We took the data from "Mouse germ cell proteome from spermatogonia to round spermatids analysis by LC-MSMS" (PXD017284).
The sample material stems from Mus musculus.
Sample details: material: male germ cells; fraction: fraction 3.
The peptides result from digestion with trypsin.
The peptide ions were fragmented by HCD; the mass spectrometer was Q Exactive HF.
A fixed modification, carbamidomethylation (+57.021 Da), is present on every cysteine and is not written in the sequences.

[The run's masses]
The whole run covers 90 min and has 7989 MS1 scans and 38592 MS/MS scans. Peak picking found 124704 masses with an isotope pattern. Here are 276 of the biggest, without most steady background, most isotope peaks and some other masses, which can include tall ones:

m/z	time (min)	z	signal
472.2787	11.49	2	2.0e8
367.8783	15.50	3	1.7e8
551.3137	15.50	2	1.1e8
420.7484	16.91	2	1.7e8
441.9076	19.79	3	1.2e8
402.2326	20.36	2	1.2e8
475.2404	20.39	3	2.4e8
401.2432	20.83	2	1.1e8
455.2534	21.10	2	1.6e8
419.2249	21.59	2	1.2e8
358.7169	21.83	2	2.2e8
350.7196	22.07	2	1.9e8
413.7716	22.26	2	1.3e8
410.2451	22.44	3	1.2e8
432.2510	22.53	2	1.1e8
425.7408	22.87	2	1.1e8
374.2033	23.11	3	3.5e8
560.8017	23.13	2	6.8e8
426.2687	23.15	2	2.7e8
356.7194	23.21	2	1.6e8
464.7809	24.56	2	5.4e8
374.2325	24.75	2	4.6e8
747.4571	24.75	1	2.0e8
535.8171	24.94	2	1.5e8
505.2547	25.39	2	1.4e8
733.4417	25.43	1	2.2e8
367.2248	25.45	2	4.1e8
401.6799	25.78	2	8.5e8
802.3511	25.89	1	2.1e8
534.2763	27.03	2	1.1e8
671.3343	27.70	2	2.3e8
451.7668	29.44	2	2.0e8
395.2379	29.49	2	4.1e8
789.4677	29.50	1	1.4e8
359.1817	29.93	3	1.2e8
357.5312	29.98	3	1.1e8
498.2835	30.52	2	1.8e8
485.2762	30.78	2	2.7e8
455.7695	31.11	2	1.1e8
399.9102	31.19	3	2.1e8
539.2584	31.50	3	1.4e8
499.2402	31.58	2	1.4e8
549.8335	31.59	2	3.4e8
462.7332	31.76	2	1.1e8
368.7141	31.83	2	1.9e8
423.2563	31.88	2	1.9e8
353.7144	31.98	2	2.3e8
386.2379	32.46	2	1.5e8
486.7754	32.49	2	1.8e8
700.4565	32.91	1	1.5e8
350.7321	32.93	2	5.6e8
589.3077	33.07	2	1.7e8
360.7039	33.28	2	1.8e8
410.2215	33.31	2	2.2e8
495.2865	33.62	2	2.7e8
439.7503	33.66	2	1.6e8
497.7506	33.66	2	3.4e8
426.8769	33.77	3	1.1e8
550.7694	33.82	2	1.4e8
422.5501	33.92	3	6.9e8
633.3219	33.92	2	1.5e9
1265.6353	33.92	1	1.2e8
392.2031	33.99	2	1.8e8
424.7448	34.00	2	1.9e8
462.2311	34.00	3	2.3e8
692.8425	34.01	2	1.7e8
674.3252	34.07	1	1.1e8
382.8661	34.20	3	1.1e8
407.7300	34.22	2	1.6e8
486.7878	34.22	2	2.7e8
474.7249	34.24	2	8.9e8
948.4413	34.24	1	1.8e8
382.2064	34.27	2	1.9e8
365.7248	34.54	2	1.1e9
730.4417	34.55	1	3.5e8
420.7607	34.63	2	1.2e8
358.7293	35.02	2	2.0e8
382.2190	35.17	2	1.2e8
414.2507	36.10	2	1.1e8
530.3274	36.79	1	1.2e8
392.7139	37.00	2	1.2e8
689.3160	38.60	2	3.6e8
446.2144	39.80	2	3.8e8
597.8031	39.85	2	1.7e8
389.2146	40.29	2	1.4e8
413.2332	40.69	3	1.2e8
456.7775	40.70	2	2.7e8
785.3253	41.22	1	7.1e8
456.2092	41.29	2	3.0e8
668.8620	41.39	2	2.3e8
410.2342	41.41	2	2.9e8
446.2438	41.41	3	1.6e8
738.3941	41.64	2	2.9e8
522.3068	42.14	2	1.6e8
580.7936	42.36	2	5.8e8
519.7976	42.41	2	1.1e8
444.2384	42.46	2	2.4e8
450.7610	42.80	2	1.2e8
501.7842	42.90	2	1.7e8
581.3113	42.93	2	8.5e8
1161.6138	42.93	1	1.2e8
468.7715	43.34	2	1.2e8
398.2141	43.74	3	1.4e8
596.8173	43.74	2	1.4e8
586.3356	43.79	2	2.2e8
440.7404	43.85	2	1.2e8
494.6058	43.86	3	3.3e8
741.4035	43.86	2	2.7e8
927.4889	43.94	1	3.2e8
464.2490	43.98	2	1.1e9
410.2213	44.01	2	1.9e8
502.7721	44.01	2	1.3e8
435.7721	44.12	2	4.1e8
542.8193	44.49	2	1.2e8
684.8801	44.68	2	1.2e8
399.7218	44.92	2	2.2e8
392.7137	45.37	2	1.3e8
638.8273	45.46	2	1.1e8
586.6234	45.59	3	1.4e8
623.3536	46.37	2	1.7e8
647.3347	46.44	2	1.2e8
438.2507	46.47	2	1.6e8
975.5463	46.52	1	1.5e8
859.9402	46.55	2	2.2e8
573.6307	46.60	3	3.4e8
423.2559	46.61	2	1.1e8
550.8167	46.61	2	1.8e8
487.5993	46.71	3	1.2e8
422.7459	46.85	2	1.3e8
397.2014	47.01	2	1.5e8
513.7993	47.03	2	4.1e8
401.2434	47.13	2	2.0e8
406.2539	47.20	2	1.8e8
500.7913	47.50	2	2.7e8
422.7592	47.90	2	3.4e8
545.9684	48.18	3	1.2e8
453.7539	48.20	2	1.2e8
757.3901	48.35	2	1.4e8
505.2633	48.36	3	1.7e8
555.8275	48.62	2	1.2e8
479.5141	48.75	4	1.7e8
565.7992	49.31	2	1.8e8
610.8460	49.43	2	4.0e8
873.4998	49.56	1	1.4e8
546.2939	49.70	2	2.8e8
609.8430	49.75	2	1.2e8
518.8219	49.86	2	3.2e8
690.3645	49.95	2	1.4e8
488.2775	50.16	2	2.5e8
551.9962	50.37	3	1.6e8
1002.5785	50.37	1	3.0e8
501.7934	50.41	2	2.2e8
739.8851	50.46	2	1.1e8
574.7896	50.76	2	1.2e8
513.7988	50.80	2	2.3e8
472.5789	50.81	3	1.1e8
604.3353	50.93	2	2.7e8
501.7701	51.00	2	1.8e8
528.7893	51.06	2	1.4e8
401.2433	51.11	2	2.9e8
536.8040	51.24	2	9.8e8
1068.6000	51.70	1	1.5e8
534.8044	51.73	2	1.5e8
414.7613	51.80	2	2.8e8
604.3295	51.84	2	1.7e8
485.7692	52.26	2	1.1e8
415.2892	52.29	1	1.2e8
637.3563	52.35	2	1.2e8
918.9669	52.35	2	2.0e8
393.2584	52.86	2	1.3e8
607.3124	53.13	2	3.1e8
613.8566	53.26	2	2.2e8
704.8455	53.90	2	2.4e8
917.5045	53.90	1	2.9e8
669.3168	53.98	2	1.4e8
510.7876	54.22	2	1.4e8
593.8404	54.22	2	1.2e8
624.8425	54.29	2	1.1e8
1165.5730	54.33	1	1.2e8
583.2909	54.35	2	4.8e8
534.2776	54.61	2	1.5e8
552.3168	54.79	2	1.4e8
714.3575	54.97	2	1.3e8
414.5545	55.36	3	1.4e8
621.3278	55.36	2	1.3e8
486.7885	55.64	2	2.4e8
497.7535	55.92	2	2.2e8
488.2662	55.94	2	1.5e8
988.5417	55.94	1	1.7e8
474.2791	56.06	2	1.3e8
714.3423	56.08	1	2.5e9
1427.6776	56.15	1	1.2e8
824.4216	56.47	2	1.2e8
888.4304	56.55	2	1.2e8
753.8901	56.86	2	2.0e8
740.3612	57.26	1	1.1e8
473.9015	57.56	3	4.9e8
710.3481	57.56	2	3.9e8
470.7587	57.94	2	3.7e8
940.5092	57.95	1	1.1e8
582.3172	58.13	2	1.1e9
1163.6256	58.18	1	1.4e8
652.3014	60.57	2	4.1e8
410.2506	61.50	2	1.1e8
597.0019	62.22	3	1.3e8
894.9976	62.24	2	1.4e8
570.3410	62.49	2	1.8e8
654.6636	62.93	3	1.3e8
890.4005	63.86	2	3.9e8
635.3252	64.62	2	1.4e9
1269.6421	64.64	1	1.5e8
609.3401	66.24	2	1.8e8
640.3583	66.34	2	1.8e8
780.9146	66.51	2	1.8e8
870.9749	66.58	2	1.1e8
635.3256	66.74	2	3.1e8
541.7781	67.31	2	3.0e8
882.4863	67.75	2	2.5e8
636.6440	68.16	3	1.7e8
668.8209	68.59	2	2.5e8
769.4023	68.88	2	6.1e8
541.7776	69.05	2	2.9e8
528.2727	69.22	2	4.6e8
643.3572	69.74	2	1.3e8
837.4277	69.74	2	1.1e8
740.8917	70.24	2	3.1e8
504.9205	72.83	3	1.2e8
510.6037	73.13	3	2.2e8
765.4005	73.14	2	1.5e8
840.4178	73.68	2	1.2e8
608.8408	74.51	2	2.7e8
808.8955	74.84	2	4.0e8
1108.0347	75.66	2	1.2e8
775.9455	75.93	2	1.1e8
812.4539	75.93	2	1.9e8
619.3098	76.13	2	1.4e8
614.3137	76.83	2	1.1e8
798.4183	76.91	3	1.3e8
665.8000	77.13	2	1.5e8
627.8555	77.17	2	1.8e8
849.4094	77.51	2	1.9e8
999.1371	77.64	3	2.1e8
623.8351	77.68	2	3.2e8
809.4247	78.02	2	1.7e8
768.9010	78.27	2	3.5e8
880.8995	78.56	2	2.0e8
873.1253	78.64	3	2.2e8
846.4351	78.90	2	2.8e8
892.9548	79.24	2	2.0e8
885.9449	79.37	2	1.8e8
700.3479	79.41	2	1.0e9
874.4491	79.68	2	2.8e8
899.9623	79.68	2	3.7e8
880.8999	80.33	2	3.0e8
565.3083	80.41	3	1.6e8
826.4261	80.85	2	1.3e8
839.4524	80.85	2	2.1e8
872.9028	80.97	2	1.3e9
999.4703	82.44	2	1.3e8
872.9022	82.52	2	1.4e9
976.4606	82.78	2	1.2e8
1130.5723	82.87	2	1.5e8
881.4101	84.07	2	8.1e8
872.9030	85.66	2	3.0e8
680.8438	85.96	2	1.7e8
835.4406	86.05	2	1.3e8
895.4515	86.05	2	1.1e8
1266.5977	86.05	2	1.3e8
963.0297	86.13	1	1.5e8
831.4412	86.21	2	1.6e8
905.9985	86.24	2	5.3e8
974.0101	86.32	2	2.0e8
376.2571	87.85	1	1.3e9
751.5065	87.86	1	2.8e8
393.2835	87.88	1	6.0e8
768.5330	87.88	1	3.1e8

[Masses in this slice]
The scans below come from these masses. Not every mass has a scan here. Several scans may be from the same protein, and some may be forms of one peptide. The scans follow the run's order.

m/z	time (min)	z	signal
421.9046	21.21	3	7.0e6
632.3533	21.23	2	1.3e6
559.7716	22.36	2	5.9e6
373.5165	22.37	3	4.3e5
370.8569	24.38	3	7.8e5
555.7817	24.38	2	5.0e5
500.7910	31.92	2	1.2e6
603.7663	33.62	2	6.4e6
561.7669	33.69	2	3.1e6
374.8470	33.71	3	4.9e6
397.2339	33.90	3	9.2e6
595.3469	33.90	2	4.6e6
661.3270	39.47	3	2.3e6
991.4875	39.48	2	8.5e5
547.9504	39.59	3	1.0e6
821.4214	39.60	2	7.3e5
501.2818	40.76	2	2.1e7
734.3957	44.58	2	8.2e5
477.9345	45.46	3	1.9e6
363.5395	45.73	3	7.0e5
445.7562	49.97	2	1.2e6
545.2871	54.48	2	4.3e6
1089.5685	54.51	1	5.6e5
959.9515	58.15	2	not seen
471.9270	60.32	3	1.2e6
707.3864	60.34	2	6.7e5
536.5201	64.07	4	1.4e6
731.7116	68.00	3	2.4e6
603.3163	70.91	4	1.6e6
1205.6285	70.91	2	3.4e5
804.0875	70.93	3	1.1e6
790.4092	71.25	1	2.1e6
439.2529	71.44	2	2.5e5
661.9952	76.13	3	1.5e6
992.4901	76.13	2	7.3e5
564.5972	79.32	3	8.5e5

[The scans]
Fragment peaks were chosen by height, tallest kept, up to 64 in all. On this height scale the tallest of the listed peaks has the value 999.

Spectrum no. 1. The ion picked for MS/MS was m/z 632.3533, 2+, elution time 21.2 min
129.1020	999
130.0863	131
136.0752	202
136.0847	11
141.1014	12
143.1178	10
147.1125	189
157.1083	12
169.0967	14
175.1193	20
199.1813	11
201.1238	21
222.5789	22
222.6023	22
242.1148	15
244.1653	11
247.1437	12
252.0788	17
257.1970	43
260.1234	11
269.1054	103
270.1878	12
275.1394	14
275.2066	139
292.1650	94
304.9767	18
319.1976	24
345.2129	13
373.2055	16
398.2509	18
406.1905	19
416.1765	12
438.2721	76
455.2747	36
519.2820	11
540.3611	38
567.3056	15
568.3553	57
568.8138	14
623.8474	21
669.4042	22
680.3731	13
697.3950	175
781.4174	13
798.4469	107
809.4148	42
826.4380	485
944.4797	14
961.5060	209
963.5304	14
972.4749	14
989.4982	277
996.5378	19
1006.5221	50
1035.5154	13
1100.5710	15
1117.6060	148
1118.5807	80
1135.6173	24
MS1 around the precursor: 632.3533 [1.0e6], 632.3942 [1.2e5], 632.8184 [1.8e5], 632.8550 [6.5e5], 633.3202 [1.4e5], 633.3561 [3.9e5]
Marked peaks:
147.11  y1
275.21  y2
438.27  y3
567.31  y4
270.19  b2
398.25  b3
455.27  b4
568.36  b5
697.40  b6
826.44  b7
989.50  b8
1117.61  b9
129.10  y1-H2O
130.09  y1-NH3
257.20  y2-H2O
680.37  b6-NH3
809.41  b7-NH3
972.47  b8-NH3
1100.57  b9-NH3
540.36  a5
669.40  a6
798.45  a7
961.51  a8
623.85  precursor-NH3(2+)
292.17  int YK
136.08  Imm-Y
Putative IDs:
1) RIQGIEEYKK - 0.99
Protein: Cytoplasmic dynein 1 light intermediate chain 1 (Dync1li1, Q8R1Q8)

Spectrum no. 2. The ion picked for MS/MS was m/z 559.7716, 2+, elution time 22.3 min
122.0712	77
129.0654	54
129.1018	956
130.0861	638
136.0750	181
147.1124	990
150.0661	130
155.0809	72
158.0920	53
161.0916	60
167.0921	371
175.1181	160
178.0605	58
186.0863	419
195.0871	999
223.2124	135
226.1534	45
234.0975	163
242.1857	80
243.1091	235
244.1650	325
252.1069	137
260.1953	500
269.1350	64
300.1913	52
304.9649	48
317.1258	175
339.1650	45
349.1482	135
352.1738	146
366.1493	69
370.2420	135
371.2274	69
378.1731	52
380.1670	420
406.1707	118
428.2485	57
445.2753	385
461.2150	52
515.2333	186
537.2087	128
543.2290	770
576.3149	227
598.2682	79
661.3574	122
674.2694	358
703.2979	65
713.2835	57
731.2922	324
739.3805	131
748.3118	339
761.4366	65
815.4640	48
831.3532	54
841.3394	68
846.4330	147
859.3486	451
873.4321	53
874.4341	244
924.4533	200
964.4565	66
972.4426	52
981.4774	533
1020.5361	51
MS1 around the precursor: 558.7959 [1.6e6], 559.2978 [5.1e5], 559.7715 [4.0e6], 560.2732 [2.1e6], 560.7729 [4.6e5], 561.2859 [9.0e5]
Marked peaks:
147.11  y1
260.20  y2
445.28  y4
576.31  y5
739.38  y6
924.45  y8
981.48  y9
195.09  b2
252.11  b3
380.17  b4
543.23  b5
674.27  b6
731.29  b7
366.15  b7(2+)
859.35  b8
129.10  y1-H2O
130.09  y1-NH3
242.19  y2-H2O
370.24  y3-H2O
371.23  y3-NH3
428.25  y4-NH3
964.46  y9-NH3
234.10  b3-H2O
713.28  b7-H2O
841.34  b8-H2O
167.09  a2
352.17  a4
515.23  a5
703.30  a7
831.35  a8
158.09  int GQ-CO
186.09  int GQ
243.11  int GGQ
317.13  int MGQ
349.15  int GQY
406.17  int GGQY
136.08  Imm-Y
Putative IDs:
1) HGGQYMGQLK - 0.99
Protein: DNA topoisomerase 2-binding protein 1 (Topbp1, Q6ZQF0)

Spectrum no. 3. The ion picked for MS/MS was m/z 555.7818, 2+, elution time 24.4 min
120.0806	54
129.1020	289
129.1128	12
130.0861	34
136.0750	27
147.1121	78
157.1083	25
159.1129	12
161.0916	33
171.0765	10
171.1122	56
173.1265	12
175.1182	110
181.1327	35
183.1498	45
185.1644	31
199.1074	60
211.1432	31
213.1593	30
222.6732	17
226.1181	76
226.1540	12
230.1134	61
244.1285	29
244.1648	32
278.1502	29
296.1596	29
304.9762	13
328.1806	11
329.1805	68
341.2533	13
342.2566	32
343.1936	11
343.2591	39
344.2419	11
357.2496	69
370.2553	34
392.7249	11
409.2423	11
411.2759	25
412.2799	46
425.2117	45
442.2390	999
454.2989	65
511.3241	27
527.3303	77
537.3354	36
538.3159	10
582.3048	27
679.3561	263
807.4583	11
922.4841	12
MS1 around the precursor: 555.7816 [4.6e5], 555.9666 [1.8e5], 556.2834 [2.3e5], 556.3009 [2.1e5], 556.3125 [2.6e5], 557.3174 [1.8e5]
Marked peaks:
175.12  y1
582.30  y4
679.36  y5
807.46  y6
922.48  y7
157.11  y1-H2O
171.08  b2-H2O
161.09  a2
129.11  Imm-R
136.08  Imm-Y
Putative IDs:
1) TSDKPLMYR - 0.99
Protein: Ubinuclein-2 (Ubn2, Q80WC1)

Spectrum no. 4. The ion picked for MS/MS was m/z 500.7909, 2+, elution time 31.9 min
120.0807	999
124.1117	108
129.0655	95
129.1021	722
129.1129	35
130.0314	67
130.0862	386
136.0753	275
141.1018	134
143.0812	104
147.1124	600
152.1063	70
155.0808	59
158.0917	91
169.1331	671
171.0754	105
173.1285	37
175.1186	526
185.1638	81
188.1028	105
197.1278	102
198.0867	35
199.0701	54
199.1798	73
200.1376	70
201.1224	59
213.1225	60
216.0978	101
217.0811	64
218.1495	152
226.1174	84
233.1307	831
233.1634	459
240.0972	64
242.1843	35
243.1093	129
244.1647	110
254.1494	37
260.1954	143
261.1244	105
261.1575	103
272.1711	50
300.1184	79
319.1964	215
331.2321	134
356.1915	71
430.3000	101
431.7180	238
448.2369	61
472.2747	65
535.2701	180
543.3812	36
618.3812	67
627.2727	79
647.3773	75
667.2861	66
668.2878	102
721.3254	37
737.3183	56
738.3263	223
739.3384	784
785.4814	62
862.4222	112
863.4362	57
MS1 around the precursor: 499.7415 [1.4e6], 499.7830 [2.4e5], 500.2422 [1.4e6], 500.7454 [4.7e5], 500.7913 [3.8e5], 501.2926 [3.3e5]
Marked peaks:
147.11  y1
260.20  y2
331.23  y3
430.30  y4
543.38  y5
785.48  y7
216.10  b2
129.10  y1-H2O
130.09  y1-NH3
242.18  y2-H2O
198.09  b2-H2O
199.07  b2-NH3
188.10  a2
Putative IDs:
1) NTNQIVAIK - 0.99
Protein: Cyclin-dependent kinase 7 (Cdk7, Q03147)

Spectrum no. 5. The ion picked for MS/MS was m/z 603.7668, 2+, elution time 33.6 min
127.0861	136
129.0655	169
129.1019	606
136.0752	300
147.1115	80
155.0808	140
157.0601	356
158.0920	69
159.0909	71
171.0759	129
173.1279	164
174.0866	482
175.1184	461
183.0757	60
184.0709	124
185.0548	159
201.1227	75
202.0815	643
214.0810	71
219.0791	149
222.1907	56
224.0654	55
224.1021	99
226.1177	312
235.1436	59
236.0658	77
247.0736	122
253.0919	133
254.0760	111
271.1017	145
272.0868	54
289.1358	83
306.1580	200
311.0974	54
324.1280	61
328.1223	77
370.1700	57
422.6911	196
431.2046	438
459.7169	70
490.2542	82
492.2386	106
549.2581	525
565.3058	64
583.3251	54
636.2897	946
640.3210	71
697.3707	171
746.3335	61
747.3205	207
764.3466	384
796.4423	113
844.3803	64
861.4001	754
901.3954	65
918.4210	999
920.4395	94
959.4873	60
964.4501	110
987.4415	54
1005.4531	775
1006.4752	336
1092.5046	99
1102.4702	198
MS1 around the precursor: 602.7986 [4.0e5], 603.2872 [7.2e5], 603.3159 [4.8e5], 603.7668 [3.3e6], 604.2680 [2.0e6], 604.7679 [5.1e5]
Marked peaks:
175.12  y1
306.16  y2
492.24  y3
549.26  y4
636.29  y5
764.35  y6
861.40  y7
431.20  y7(2+)
918.42  y8
459.72  y8(2+)
1005.45  y9
202.08  b2
158.09  y1-NH3
746.33  y6-H2O
747.32  y6-NH3
844.38  y7-NH3
422.69  y7-NH3(2+)
987.44  y9-H2O
184.07  b2-H2O
185.05  b2-NH3
271.10  b3-H2O
272.09  b3-NH3
328.12  b4-H2O
174.09  a2
127.09  int GP-CO
155.08  int GP
226.12  int PQ
370.17  int SGPQ
159.09  Imm-W
Putative IDs:
1) NSSGPQSGWMR - 0.99
Protein: SR-related CTD-associated factor 11 (Scaf11, E9PZM7)

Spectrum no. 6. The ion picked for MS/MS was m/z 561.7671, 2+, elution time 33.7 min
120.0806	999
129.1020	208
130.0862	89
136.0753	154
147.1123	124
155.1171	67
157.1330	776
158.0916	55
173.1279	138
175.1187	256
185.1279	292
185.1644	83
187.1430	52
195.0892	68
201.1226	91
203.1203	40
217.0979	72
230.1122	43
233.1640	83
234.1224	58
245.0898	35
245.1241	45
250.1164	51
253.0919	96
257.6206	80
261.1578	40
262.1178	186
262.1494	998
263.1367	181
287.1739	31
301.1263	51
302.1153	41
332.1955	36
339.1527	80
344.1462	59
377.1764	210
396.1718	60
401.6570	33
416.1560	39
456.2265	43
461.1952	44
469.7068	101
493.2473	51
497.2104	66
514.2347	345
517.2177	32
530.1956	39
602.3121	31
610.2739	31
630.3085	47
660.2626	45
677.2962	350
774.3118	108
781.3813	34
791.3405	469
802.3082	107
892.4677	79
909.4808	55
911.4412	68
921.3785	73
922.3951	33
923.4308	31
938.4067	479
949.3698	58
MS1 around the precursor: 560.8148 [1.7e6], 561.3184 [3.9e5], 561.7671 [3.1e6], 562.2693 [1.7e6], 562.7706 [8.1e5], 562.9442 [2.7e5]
Marked peaks:
175.12  y1
262.15  y2
377.18  y3
514.23  y4
257.62  y4(2+)
677.30  y5
339.15  y5(2+)
791.34  y6
396.17  y6(2+)
938.41  y7
469.71  y7(2+)
185.13  b2
332.20  b3
158.09  y1-NH3
245.12  y2-NH3
497.21  y4-NH3
774.31  y6-NH3
921.38  y7-NH3
461.20  y7-NH3(2+)
157.13  a2
233.16  int LF-CO
234.12  int FN-CO
253.09  int HD
261.16  int LF
262.12  int FN
301.13  int YH
416.16  int YHD
530.20  int NYHD
120.08  Imm-F
136.08  Imm-Y
Putative IDs:
1) ALFNYHDSR - 0.99
Protein: Septin-10 (Septin10, Q8C650)

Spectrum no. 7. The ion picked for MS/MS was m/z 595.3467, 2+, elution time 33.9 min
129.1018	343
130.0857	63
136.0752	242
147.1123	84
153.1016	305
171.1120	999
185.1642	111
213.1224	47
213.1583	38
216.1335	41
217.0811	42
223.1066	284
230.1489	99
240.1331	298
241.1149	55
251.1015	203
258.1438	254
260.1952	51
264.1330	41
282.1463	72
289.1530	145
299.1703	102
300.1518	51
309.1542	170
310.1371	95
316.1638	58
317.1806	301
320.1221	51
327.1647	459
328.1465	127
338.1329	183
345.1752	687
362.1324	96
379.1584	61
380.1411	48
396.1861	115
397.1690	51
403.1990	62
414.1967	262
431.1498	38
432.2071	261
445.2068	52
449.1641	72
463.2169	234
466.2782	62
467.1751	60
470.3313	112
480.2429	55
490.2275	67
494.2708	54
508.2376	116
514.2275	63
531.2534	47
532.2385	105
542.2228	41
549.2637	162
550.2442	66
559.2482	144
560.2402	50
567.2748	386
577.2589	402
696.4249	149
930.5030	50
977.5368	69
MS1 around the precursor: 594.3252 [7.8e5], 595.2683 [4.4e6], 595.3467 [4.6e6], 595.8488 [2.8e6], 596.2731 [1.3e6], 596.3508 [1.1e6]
Marked peaks:
147.11  y1
260.20  y2
470.33  y4
696.42  y6
977.54  y9
213.16  b2
494.27  b5
930.50  b9
129.10  y1-H2O
130.09  y1-NH3
185.16  a2
466.28  a5
Putative IDs:
1) VLSGHPEPLLK - 0.90
Protein: DNA topoisomerase 2-binding protein 1 (Topbp1, Q6ZQF0)

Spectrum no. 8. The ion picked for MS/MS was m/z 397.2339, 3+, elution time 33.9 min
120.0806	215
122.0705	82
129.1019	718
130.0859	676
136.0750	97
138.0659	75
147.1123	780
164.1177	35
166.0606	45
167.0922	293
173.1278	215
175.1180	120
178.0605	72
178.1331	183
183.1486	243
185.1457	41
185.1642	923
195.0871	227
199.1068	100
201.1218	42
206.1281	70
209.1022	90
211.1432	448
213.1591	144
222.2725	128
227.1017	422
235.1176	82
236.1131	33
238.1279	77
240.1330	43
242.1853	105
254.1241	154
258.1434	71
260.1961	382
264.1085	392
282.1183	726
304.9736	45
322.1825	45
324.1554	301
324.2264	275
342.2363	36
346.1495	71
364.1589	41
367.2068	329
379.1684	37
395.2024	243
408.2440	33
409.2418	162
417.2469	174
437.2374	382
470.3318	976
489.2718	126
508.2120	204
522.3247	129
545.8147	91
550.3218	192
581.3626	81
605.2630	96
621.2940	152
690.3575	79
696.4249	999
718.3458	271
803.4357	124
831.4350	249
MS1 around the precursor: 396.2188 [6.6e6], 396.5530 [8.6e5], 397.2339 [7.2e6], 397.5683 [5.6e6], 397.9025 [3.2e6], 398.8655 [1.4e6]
The same neutral mass as scan 7, in a different charge state and at about the same time. Recurring here: scan 7's b2, y1, y2, y4 and y6.
Marked peaks:
147.11  y1
260.20  y2
470.33  y4
696.42  y6
417.25  y7(2+)
489.27  y9(2+)
545.81  y10(2+)
213.16  b2
129.10  y1-H2O
130.09  y1-NH3
242.19  y2-H2O
581.36  y5-H2O
408.24  y7-H2O(2+)
185.16  a2
240.13  int LSG-H2O
258.14  int LSG
264.11  int SGH-H2O
282.12  int SGH
324.16  int PEP
324.23  int PLL
346.15  int HPE-H2O
364.16  int HPE
379.17  int SGHP
395.20  int LSGH
437.24  int PEPL
550.32  int PEPLL
Putative IDs:
1) VLSGHPEPLLK - 0.99
Protein: DNA topoisomerase 2-binding protein 1 (Topbp1, Q6ZQF0)

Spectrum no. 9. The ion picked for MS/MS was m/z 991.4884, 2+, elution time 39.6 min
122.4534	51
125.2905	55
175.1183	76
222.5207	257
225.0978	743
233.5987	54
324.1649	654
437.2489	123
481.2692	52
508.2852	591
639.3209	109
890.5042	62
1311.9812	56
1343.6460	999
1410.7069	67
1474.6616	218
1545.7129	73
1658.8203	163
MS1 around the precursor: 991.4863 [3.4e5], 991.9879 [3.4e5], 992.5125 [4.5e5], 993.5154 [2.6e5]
Marked peaks:
175.12  y1
1343.65  y13
1545.71  y15
1658.82  y16
225.10  b2
324.16  b3
437.25  b4
508.29  b5
639.32  b6
Putative IDs:
1) SHVLAMPGETTTPVQGSNR - 0.90
Protein: Zinc finger CCCH-type antiviral protein 1 (Zc3hav1, Q3UPF5)

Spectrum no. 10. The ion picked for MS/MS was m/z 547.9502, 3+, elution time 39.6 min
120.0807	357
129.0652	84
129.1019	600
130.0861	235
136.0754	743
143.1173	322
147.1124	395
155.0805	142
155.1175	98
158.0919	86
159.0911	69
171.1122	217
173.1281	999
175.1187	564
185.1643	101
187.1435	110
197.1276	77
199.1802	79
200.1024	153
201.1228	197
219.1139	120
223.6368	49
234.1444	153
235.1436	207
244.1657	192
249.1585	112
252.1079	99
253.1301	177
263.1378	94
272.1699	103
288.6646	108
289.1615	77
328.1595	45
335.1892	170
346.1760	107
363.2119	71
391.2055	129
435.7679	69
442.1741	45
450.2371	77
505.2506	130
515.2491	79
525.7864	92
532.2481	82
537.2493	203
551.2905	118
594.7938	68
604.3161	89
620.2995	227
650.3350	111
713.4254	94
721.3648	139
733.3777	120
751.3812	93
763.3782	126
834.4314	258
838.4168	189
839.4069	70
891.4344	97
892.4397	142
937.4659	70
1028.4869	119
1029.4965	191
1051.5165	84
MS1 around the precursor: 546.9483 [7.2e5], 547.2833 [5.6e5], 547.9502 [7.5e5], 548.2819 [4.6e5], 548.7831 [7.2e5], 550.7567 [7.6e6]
Marked peaks:
147.11  y1
234.14  y2
335.19  y3
537.25  y5
650.34  y6
751.38  y7
838.42  y8
1051.52  y10
594.79  y11(2+)
721.36  y14(2+)
201.12  b2
129.10  y1-H2O
130.09  y1-NH3
173.13  a2
391.21  int PGVH
505.25  int PGVHN
604.32  int PGVHNV
Putative IDs:
1) SLPGVHNVSTLSDTSK - 0.99
Protein: Zinc finger protein 809 (Zfp809, G3X9G7)

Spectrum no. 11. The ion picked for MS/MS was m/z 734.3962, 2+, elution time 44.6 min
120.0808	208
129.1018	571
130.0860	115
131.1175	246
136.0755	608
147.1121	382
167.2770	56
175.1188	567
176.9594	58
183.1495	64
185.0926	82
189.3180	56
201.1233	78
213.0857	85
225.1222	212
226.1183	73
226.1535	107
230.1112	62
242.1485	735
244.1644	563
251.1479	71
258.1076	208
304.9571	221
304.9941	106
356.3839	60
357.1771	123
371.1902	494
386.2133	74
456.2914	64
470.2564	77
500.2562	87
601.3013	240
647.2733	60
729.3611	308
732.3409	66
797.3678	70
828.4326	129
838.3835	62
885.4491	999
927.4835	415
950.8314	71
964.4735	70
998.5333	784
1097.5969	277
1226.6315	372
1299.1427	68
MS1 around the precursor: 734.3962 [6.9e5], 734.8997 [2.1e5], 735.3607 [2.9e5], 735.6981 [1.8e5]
Marked peaks:
175.12  y1
386.21  y4
500.26  y6
601.30  y7
729.36  y8
828.43  y9
885.45  y10
998.53  y11
1097.60  y12
1226.63  y13
242.15  b2
371.19  b3
470.26  b4
225.12  b2-NH3
230.11  int QT
258.11  int QE
357.18  int QEV
Putative IDs:
1) LQEVLGVQTGGPGGR - 0.99
Protein: Dual specificity tyrosine-phosphorylation-regulated kinase 1B (Dyrk1b, Q9Z188)

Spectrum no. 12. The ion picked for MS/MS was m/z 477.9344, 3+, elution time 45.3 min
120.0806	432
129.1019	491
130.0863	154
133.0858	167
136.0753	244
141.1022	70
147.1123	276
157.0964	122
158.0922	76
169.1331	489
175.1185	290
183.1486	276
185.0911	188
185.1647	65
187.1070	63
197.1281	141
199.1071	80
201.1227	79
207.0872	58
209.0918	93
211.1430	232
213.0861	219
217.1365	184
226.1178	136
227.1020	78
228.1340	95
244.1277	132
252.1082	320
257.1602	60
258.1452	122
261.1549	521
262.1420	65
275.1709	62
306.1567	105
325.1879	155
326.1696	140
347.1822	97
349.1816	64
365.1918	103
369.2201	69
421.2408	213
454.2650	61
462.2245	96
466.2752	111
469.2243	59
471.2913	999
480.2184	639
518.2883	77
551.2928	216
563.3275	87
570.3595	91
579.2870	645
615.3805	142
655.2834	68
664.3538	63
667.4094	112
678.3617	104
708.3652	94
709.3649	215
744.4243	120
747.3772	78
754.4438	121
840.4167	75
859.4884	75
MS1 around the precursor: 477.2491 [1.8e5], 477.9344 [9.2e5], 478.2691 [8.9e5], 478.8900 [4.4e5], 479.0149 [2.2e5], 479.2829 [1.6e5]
Marked peaks:
147.11  y1
261.15  y2
471.29  y4
570.36  y5
667.41  y6
754.44  y7
252.11  b2
365.19  b3
480.22  b4
579.29  b5
678.36  b6
129.10  y1-H2O
130.09  y1-NH3
244.13  y2-NH3
454.27  y4-NH3
347.18  b3-H2O
747.38  b7-H2O
551.29  a5
325.19  int PIN
Putative IDs:
1) HNLDVVSPVPINK - 0.99
Protein: Rho GTPase-activating protein 5 (Arhgap5, P97393)

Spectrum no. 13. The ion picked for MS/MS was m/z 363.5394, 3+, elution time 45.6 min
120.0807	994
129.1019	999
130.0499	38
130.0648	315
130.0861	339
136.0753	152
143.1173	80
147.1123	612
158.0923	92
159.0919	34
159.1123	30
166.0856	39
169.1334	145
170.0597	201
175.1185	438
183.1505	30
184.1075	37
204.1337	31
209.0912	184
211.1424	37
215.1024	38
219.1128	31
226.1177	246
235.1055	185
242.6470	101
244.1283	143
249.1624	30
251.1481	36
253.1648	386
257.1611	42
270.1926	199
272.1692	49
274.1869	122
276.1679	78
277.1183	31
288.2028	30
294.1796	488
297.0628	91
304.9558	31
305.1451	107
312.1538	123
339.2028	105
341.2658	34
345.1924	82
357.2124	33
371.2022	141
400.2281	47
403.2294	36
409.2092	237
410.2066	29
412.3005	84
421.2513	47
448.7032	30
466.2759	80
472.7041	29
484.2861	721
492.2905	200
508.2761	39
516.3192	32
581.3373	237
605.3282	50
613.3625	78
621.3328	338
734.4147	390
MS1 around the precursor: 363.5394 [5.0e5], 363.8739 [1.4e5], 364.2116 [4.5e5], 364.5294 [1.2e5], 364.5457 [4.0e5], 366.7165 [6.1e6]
Marked peaks:
147.11  y1
294.18  y2
409.21  y3
508.28  y4
605.33  y5
270.19  b2
484.29  b4
242.65  b4(2+)
581.34  b5
129.10  y1-H2O
130.09  y1-NH3
276.17  y2-H2O
253.16  b2-NH3
466.28  b4-H2O
341.27  a3
215.10  int VD
312.15  int VDP
371.20  int RVD
120.08  Imm-F
Putative IDs:
1) LRVDPVN[Deamidated]FK - 0.99
Protein: Hemoglobin subunit alpha (HBA, P01966, Bos taurus) (or a close relative), a common contaminant

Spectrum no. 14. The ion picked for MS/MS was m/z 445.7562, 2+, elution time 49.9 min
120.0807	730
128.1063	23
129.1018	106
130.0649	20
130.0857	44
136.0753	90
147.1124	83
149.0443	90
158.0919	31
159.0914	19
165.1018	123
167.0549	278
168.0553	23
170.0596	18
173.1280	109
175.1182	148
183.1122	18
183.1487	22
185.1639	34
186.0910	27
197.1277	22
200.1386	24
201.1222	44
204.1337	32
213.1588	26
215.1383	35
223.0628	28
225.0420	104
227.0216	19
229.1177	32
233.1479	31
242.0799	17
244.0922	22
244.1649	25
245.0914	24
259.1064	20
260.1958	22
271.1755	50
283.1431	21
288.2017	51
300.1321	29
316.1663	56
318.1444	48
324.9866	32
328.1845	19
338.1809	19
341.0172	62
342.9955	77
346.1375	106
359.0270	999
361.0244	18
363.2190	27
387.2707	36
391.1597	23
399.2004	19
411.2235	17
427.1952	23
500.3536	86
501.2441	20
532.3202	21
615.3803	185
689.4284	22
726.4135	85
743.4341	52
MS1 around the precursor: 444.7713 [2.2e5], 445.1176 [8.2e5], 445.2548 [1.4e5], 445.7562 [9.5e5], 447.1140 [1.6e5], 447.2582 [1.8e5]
Marked peaks:
175.12  y1
288.20  y2
387.27  y3
500.35  y4
615.38  y5
743.43  y6
391.16  b3
158.09  y1-NH3
271.18  y2-NH3
726.41  y6-NH3
363.22  y6-H2O(2+)
259.11  b2-NH3
328.18  int DLV
120.08  Imm-F
Putative IDs:
1) FQDLVLR - 0.99
Protein: Dual specificity tyrosine-phosphorylation-regulated kinase 1B (Dyrk1b, Q9Z188)

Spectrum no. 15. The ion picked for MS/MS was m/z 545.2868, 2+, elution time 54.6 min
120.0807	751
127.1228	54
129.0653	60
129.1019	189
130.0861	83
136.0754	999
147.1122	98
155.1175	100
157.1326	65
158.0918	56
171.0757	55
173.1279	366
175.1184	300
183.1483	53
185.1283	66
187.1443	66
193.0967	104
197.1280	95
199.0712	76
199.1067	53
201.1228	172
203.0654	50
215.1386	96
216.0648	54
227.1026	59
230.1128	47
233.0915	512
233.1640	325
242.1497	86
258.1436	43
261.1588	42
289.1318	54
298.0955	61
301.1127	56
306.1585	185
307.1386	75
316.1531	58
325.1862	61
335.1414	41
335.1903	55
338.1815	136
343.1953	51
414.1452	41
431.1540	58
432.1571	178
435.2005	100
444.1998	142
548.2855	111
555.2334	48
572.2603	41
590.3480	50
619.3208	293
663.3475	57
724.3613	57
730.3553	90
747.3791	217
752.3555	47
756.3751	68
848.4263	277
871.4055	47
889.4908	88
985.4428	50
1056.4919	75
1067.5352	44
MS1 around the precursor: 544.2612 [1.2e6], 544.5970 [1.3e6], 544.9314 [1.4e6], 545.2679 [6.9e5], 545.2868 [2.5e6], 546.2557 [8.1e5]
Marked peaks:
175.12  y1
306.16  y2
435.20  y3
548.29  y4
619.32  y5
747.38  y6
848.43  y7
129.07  b2
242.15  b3
343.20  b4
158.09  y1-NH3
289.13  y2-NH3
730.36  y6-NH3
325.19  b4-H2O
Putative IDs:
1) GALTQALEMR - 0.99
Protein: DNA topoisomerase 2-binding protein 1 (Topbp1, Q6ZQF0)
Likely interfering peptide: SLGEIAALTSK, charge 2, m/z 545.31; its peaks: y1 147.11, b2 201.12, b3 258.14, y3 335.19, y6 590.35, y9 889.49

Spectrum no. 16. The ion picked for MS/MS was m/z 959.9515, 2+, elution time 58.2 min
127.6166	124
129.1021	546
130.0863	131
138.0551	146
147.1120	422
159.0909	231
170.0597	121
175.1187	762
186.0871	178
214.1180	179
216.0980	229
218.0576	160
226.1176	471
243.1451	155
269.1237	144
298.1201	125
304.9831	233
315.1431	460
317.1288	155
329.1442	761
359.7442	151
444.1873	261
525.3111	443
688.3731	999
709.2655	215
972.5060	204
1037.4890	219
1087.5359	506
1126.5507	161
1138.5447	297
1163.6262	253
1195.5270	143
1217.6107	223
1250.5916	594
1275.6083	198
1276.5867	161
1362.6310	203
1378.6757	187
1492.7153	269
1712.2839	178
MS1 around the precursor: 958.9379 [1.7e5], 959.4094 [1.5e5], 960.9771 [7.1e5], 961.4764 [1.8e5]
Marked peaks:
175.12  y1
525.31  y5
688.37  y6
1037.49  y9
1138.54  y10
1275.61  y11
1362.63  y12
315.14  b2
444.19  b3
298.12  b2-NH3
159.09  Imm-W
Putative IDs:
1) WQEISHTFSDYPPGVR - 0.99
Protein: F-box only protein 6 (Fbxo6, Q9QZN4)

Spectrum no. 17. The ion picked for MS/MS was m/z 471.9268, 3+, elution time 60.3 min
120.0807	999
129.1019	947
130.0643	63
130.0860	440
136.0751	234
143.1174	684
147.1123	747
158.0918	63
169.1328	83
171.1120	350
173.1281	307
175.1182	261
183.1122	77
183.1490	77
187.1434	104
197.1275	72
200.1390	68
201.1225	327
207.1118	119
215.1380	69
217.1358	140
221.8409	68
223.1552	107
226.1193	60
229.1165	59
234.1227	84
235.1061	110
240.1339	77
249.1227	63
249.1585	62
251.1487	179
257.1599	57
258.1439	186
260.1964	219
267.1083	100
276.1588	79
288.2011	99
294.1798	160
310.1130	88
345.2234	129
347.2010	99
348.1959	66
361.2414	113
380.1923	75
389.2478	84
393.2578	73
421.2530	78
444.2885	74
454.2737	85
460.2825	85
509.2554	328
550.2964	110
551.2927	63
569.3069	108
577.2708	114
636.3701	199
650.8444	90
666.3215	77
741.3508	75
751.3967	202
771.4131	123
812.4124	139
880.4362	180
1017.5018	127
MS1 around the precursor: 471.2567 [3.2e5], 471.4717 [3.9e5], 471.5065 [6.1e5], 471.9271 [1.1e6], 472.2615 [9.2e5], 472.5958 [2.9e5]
Marked peaks:
147.11  y1
260.20  y2
361.24  y3
636.37  y5
751.40  y6
880.44  y7
1017.50  y8
509.26  y8(2+)
650.84  y11(2+)
171.11  b2
129.10  y1-H2O
130.09  y1-NH3
143.12  a2
187.14  int TL-CO
197.13  int TL-H2O
215.14  int TL
223.16  int LH-CO
251.15  int LH
267.11  int HE
380.19  int LHE
421.25  int GILH
120.08  Imm-F
Putative IDs:
1) IGILHEN[Deamidated]FQTLK - 0.99
Protein: Cytoplasmic dynein 1 light intermediate chain 1 (Dync1li1, Q8R1Q8)

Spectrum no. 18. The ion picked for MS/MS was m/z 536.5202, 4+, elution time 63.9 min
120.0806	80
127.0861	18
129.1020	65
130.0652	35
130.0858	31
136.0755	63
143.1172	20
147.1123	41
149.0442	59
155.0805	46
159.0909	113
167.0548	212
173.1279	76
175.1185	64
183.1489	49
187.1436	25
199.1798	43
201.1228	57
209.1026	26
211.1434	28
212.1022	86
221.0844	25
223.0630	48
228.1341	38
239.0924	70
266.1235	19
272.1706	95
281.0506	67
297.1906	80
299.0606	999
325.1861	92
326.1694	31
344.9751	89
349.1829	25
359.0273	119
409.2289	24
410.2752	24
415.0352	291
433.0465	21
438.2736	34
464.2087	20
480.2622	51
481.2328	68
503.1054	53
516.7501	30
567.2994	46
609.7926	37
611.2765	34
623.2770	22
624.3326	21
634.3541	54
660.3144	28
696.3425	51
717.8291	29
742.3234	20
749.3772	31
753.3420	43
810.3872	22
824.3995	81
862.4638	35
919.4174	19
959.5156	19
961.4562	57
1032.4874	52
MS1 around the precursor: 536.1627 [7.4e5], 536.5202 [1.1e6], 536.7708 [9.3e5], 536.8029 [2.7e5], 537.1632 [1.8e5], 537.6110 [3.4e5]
Marked peaks:
175.12  y1
272.17  y2
409.23  y3
567.30  y5
696.34  y6
824.40  y7
961.46  y8
481.23  y8(2+)
1032.49  y9
516.75  y9(2+)
609.79  y10(2+)
660.31  y11(2+)
717.83  y12(2+)
753.34  y13(2+)
201.12  b2
173.13  a2
212.10  int PGG
228.13  int GGL
325.19  int PGGL
438.27  int PGGLL
159.09  Imm-W
Putative IDs:
1) LSPGGLLADTWAHQEGTHPR - 0.99
Protein: Serine/threonine-protein kinase TBK1 (Tbk1, Q9WUN2)

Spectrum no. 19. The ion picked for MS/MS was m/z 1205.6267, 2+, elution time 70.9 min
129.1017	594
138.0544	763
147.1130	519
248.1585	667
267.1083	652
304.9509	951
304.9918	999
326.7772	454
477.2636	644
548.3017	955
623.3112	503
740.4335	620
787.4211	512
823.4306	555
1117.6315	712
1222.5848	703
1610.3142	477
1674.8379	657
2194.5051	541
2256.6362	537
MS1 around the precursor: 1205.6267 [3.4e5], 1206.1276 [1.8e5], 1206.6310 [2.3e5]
Marked peaks:
147.11  y1
248.16  y2
477.26  y5
548.30  y6
1117.63  y13
1674.84  y19
623.31  b5
823.43  b7
1222.58  b11
129.10  y1-H2O
267.11  int EH
Putative IDs:
1) KVEHEISEGNVATAAAAALASAATK - 0.90
Protein: SWI/SNF complex subunit SMARCC1 (Smarcc1, P97496)

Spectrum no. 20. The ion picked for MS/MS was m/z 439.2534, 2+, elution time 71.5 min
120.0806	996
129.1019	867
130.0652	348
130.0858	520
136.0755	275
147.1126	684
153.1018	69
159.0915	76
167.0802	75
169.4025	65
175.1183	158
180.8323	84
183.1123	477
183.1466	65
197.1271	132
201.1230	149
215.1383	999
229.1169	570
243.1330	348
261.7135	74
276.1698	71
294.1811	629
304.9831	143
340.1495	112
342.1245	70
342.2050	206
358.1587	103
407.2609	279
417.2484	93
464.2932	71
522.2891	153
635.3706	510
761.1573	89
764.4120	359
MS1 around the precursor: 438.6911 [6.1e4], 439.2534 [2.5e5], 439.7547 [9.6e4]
Marked peaks:
147.11  y1
294.18  y2
407.26  y3
522.29  y4
635.37  y5
764.41  y6
243.13  b2
129.10  y1-H2O
130.09  y1-NH3
276.17  y2-H2O
215.14  a2
201.12  int ID-CO
229.12  int ID
340.15  int EID-H2O
358.16  int EID
120.08  Imm-F
Putative IDs:
1) LEIDLFK - 0.99
Protein: Vascular cell adhesion protein 1 (Vcam1, P29533)

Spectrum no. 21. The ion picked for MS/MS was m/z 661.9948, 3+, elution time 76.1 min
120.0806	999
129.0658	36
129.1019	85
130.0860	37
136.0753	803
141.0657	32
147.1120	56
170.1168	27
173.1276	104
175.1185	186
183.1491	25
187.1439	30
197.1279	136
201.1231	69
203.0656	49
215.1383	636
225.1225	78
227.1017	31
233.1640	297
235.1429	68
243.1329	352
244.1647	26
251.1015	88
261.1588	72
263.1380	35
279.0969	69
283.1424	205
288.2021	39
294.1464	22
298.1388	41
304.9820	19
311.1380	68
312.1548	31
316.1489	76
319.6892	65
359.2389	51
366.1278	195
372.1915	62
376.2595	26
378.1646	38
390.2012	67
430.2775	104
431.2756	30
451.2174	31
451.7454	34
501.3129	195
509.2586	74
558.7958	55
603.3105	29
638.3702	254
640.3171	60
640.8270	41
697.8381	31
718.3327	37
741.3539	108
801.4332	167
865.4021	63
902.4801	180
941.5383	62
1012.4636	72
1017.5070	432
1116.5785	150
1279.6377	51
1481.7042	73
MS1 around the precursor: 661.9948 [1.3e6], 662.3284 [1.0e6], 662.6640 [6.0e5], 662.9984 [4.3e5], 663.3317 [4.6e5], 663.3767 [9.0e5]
Marked peaks:
175.12  y1
288.20  y2
359.24  y3
430.28  y4
501.31  y5
638.37  y6
319.69  y6(2+)
801.43  y7
902.48  y8
451.75  y8(2+)
1017.51  y9
509.26  y9(2+)
1116.58  y10
558.80  y10(2+)
1279.64  y11
640.32  y11(2+)
697.84  y12(2+)
1481.70  y13
741.35  y13(2+)
243.13  b2
390.20  b3
225.12  b2-H2O
372.19  b3-H2O
215.14  a2
173.13  int IS-CO
201.12  int IS
203.07  int SD
233.16  int LF-CO
235.14  int YV-CO
251.10  int DY-CO
261.16  int LF
263.14  int YV
279.10  int DY
298.14  int ISD-H2O
316.15  int ISD
366.13  int SDY
378.16  int DYV
120.08  Imm-F
136.08  Imm-Y
Putative IDs:
1) ELFISDYVDTYHAAALR - 0.99
Protein: Arginine-glutamic acid dipeptide repeats protein (Rere, Q80TZ9)

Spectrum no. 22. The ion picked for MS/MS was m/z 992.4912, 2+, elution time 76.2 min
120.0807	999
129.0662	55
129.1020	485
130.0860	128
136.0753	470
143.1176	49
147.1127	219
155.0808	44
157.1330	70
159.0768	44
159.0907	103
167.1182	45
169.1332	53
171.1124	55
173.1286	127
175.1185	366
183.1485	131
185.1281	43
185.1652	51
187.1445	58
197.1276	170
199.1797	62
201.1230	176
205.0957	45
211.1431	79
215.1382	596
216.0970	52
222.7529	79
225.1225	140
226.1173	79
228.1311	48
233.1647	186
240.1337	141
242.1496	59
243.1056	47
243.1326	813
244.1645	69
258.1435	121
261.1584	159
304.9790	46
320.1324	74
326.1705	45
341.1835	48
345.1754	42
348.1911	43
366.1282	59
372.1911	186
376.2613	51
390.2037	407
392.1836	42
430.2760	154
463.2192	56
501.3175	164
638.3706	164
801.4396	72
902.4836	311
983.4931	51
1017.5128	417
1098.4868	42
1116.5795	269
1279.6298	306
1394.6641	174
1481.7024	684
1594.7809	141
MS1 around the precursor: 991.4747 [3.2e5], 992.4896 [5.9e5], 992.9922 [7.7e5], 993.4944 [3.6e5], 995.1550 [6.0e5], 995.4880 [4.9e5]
The same neutral mass as scan 21, in a different charge state and at about the same time. The peaks in common include scan 21's y5, y6, y7, y8, y9, y10, y11 and y13.
Marked peaks:
175.12  y1
430.28  y4
501.32  y5
638.37  y6
801.44  y7
902.48  y8
1017.51  y9
1116.58  y10
1279.63  y11
1394.66  y12
1481.70  y13
1594.78  y14
243.13  b2
390.20  b3
225.12  b2-H2O
372.19  b3-H2O
215.14  a2
983.49  precursor-H2O(2+)
157.13  int AL-CO
173.13  int IS-CO
185.13  int AL
201.12  int IS
233.16  int LF-CO
261.16  int LF
348.19  int FIS
366.13  int SDY
463.22  int FISD
120.08  Imm-F
136.08  Imm-Y
Putative IDs:
1) ELFISDYVDTYHAAALR - 0.99
Protein: Arginine-glutamic acid dipeptide repeats protein (Rere, Q80TZ9)

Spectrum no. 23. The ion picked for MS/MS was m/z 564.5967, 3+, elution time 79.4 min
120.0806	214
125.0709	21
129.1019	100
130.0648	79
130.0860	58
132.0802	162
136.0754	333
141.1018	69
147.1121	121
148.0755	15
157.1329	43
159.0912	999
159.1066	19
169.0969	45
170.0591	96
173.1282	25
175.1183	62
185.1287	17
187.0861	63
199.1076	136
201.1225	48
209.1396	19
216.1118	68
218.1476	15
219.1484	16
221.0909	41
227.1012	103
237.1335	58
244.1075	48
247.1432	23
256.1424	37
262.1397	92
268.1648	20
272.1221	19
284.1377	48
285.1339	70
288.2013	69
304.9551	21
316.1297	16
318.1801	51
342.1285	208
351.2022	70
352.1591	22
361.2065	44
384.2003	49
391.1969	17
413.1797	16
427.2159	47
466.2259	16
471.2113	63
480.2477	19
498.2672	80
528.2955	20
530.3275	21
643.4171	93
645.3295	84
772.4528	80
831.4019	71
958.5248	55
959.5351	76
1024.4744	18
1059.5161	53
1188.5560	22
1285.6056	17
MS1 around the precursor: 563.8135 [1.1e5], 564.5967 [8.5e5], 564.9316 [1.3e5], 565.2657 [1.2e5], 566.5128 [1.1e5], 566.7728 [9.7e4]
Marked peaks:
147.11  y1
262.14  y2
361.21  y3
498.27  y4
645.33  y5
831.40  y6
1059.52  y8
1188.56  y9
1285.61  y10
221.09  b2
129.10  y1-H2O
130.09  y1-NH3
480.25  y4-H2O
199.11  int PE-CO
209.14  int HV-CO
216.11  int GW-CO
227.10  int PE
237.13  int HV
244.11  int GW
256.14  int WP-CO
284.14  int WP
285.13  int FH
342.13  int PED
352.16  int HVD
384.20  int FHV
413.18  int WPE
471.21  int WFH
120.08  Imm-F
136.08  Imm-Y
159.09  Imm-W
Putative IDs:
1) YGWPEDIWFHVDK - 0.99
Protein: Coiled-coil domain-containing protein 25 (Ccdc25, Q78PG9)

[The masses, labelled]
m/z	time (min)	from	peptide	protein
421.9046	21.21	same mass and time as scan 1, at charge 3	RIQGIEEYKK	Dync1li1
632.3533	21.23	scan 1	RIQGIEEYKK	Dync1li1
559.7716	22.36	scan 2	HGGQYMGQLK	Topbp1
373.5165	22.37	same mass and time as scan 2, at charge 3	HGGQYMGQLK	Topbp1
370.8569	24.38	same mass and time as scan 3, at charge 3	TSDKPLMYR	Ubn2
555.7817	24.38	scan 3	TSDKPLMYR	Ubn2
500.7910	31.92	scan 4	NTNQIVAIK	Cdk7
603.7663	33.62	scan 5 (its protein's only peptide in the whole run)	NSSGPQSGWMR	Scaf11 (rests on one peptide)
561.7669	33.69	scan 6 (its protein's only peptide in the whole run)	ALFNYHDSR	Septin10 (rests on one peptide)
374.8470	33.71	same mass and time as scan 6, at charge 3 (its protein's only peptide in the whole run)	ALFNYHDSR	Septin10 (rests on one peptide)
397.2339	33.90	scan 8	VLSGHPEPLLK	Topbp1
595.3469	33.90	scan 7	VLSGHPEPLLK	Topbp1
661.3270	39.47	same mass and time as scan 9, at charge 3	SHVLAMPGETTTPVQGSNR	Zc3hav1
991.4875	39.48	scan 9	SHVLAMPGETTTPVQGSNR	Zc3hav1
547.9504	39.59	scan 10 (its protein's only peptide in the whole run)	SLPGVHNVSTLSDTSK	Zfp809 (rests on one peptide)
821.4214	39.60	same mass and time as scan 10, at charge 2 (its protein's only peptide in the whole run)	SLPGVHNVSTLSDTSK	Zfp809 (rests on one peptide)
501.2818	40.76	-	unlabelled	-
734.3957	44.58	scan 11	LQEVLGVQTGGPGGR	Dyrk1b
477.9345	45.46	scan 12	HNLDVVSPVPINK	Arhgap5
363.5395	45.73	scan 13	LRVDPVN[Deamidated]FK	HBA of Bos taurus (or a close relative), a contaminant
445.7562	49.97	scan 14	FQDLVLR	Dyrk1b
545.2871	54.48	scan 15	GALTQALEMR	Topbp1
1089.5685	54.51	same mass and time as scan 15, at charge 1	GALTQALEMR	Topbp1
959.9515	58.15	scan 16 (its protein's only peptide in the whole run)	WQEISHTFSDYPPGVR	Fbxo6 (rests on one peptide)
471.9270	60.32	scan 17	IGILHEN[Deamidated]FQTLK	Dync1li1
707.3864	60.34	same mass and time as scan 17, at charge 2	IGILHEN[Deamidated]FQTLK	Dync1li1
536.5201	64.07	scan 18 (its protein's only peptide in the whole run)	LSPGGLLADTWAHQEGTHPR	Tbk1 (rests on one peptide)
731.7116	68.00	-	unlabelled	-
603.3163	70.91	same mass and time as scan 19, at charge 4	KVEHEISEGNVATAAAAALASAATK	Smarcc1
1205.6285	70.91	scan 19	KVEHEISEGNVATAAAAALASAATK	Smarcc1
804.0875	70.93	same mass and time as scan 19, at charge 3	KVEHEISEGNVATAAAAALASAATK	Smarcc1
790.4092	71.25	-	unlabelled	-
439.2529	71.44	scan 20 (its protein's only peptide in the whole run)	LEIDLFK	Vcam1 (rests on one peptide)
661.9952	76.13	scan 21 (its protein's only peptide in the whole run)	ELFISDYVDTYHAAALR	Rere (rests on one peptide)
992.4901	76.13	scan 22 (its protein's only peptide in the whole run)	ELFISDYVDTYHAAALR	Rere (rests on one peptide)
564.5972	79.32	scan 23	YGWPEDIWFHVDK	Ccdc25

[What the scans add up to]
- Scans 1 and 17: 2 peptides of Cytoplasmic dynein 1 light intermediate chain 1 (Dync1li1, Q8R1Q8). These scans cover residues 86-95 and 333-344 of its 523 residues.
- Scans 2, 7, 8 and 15: 3 peptides of DNA topoisomerase 2-binding protein 1 (Topbp1, Q6ZQF0). These scans cover residues 225-234, 1061-1070 and 1418-1428 of its 1515 residues.
- Scans 11 and 14: 2 peptides of Dual specificity tyrosine-phosphorylation-regulated kinase 1B (Dyrk1b, Q9Z188). These scans cover residues 375-389 and 404-410 of its 629 residues.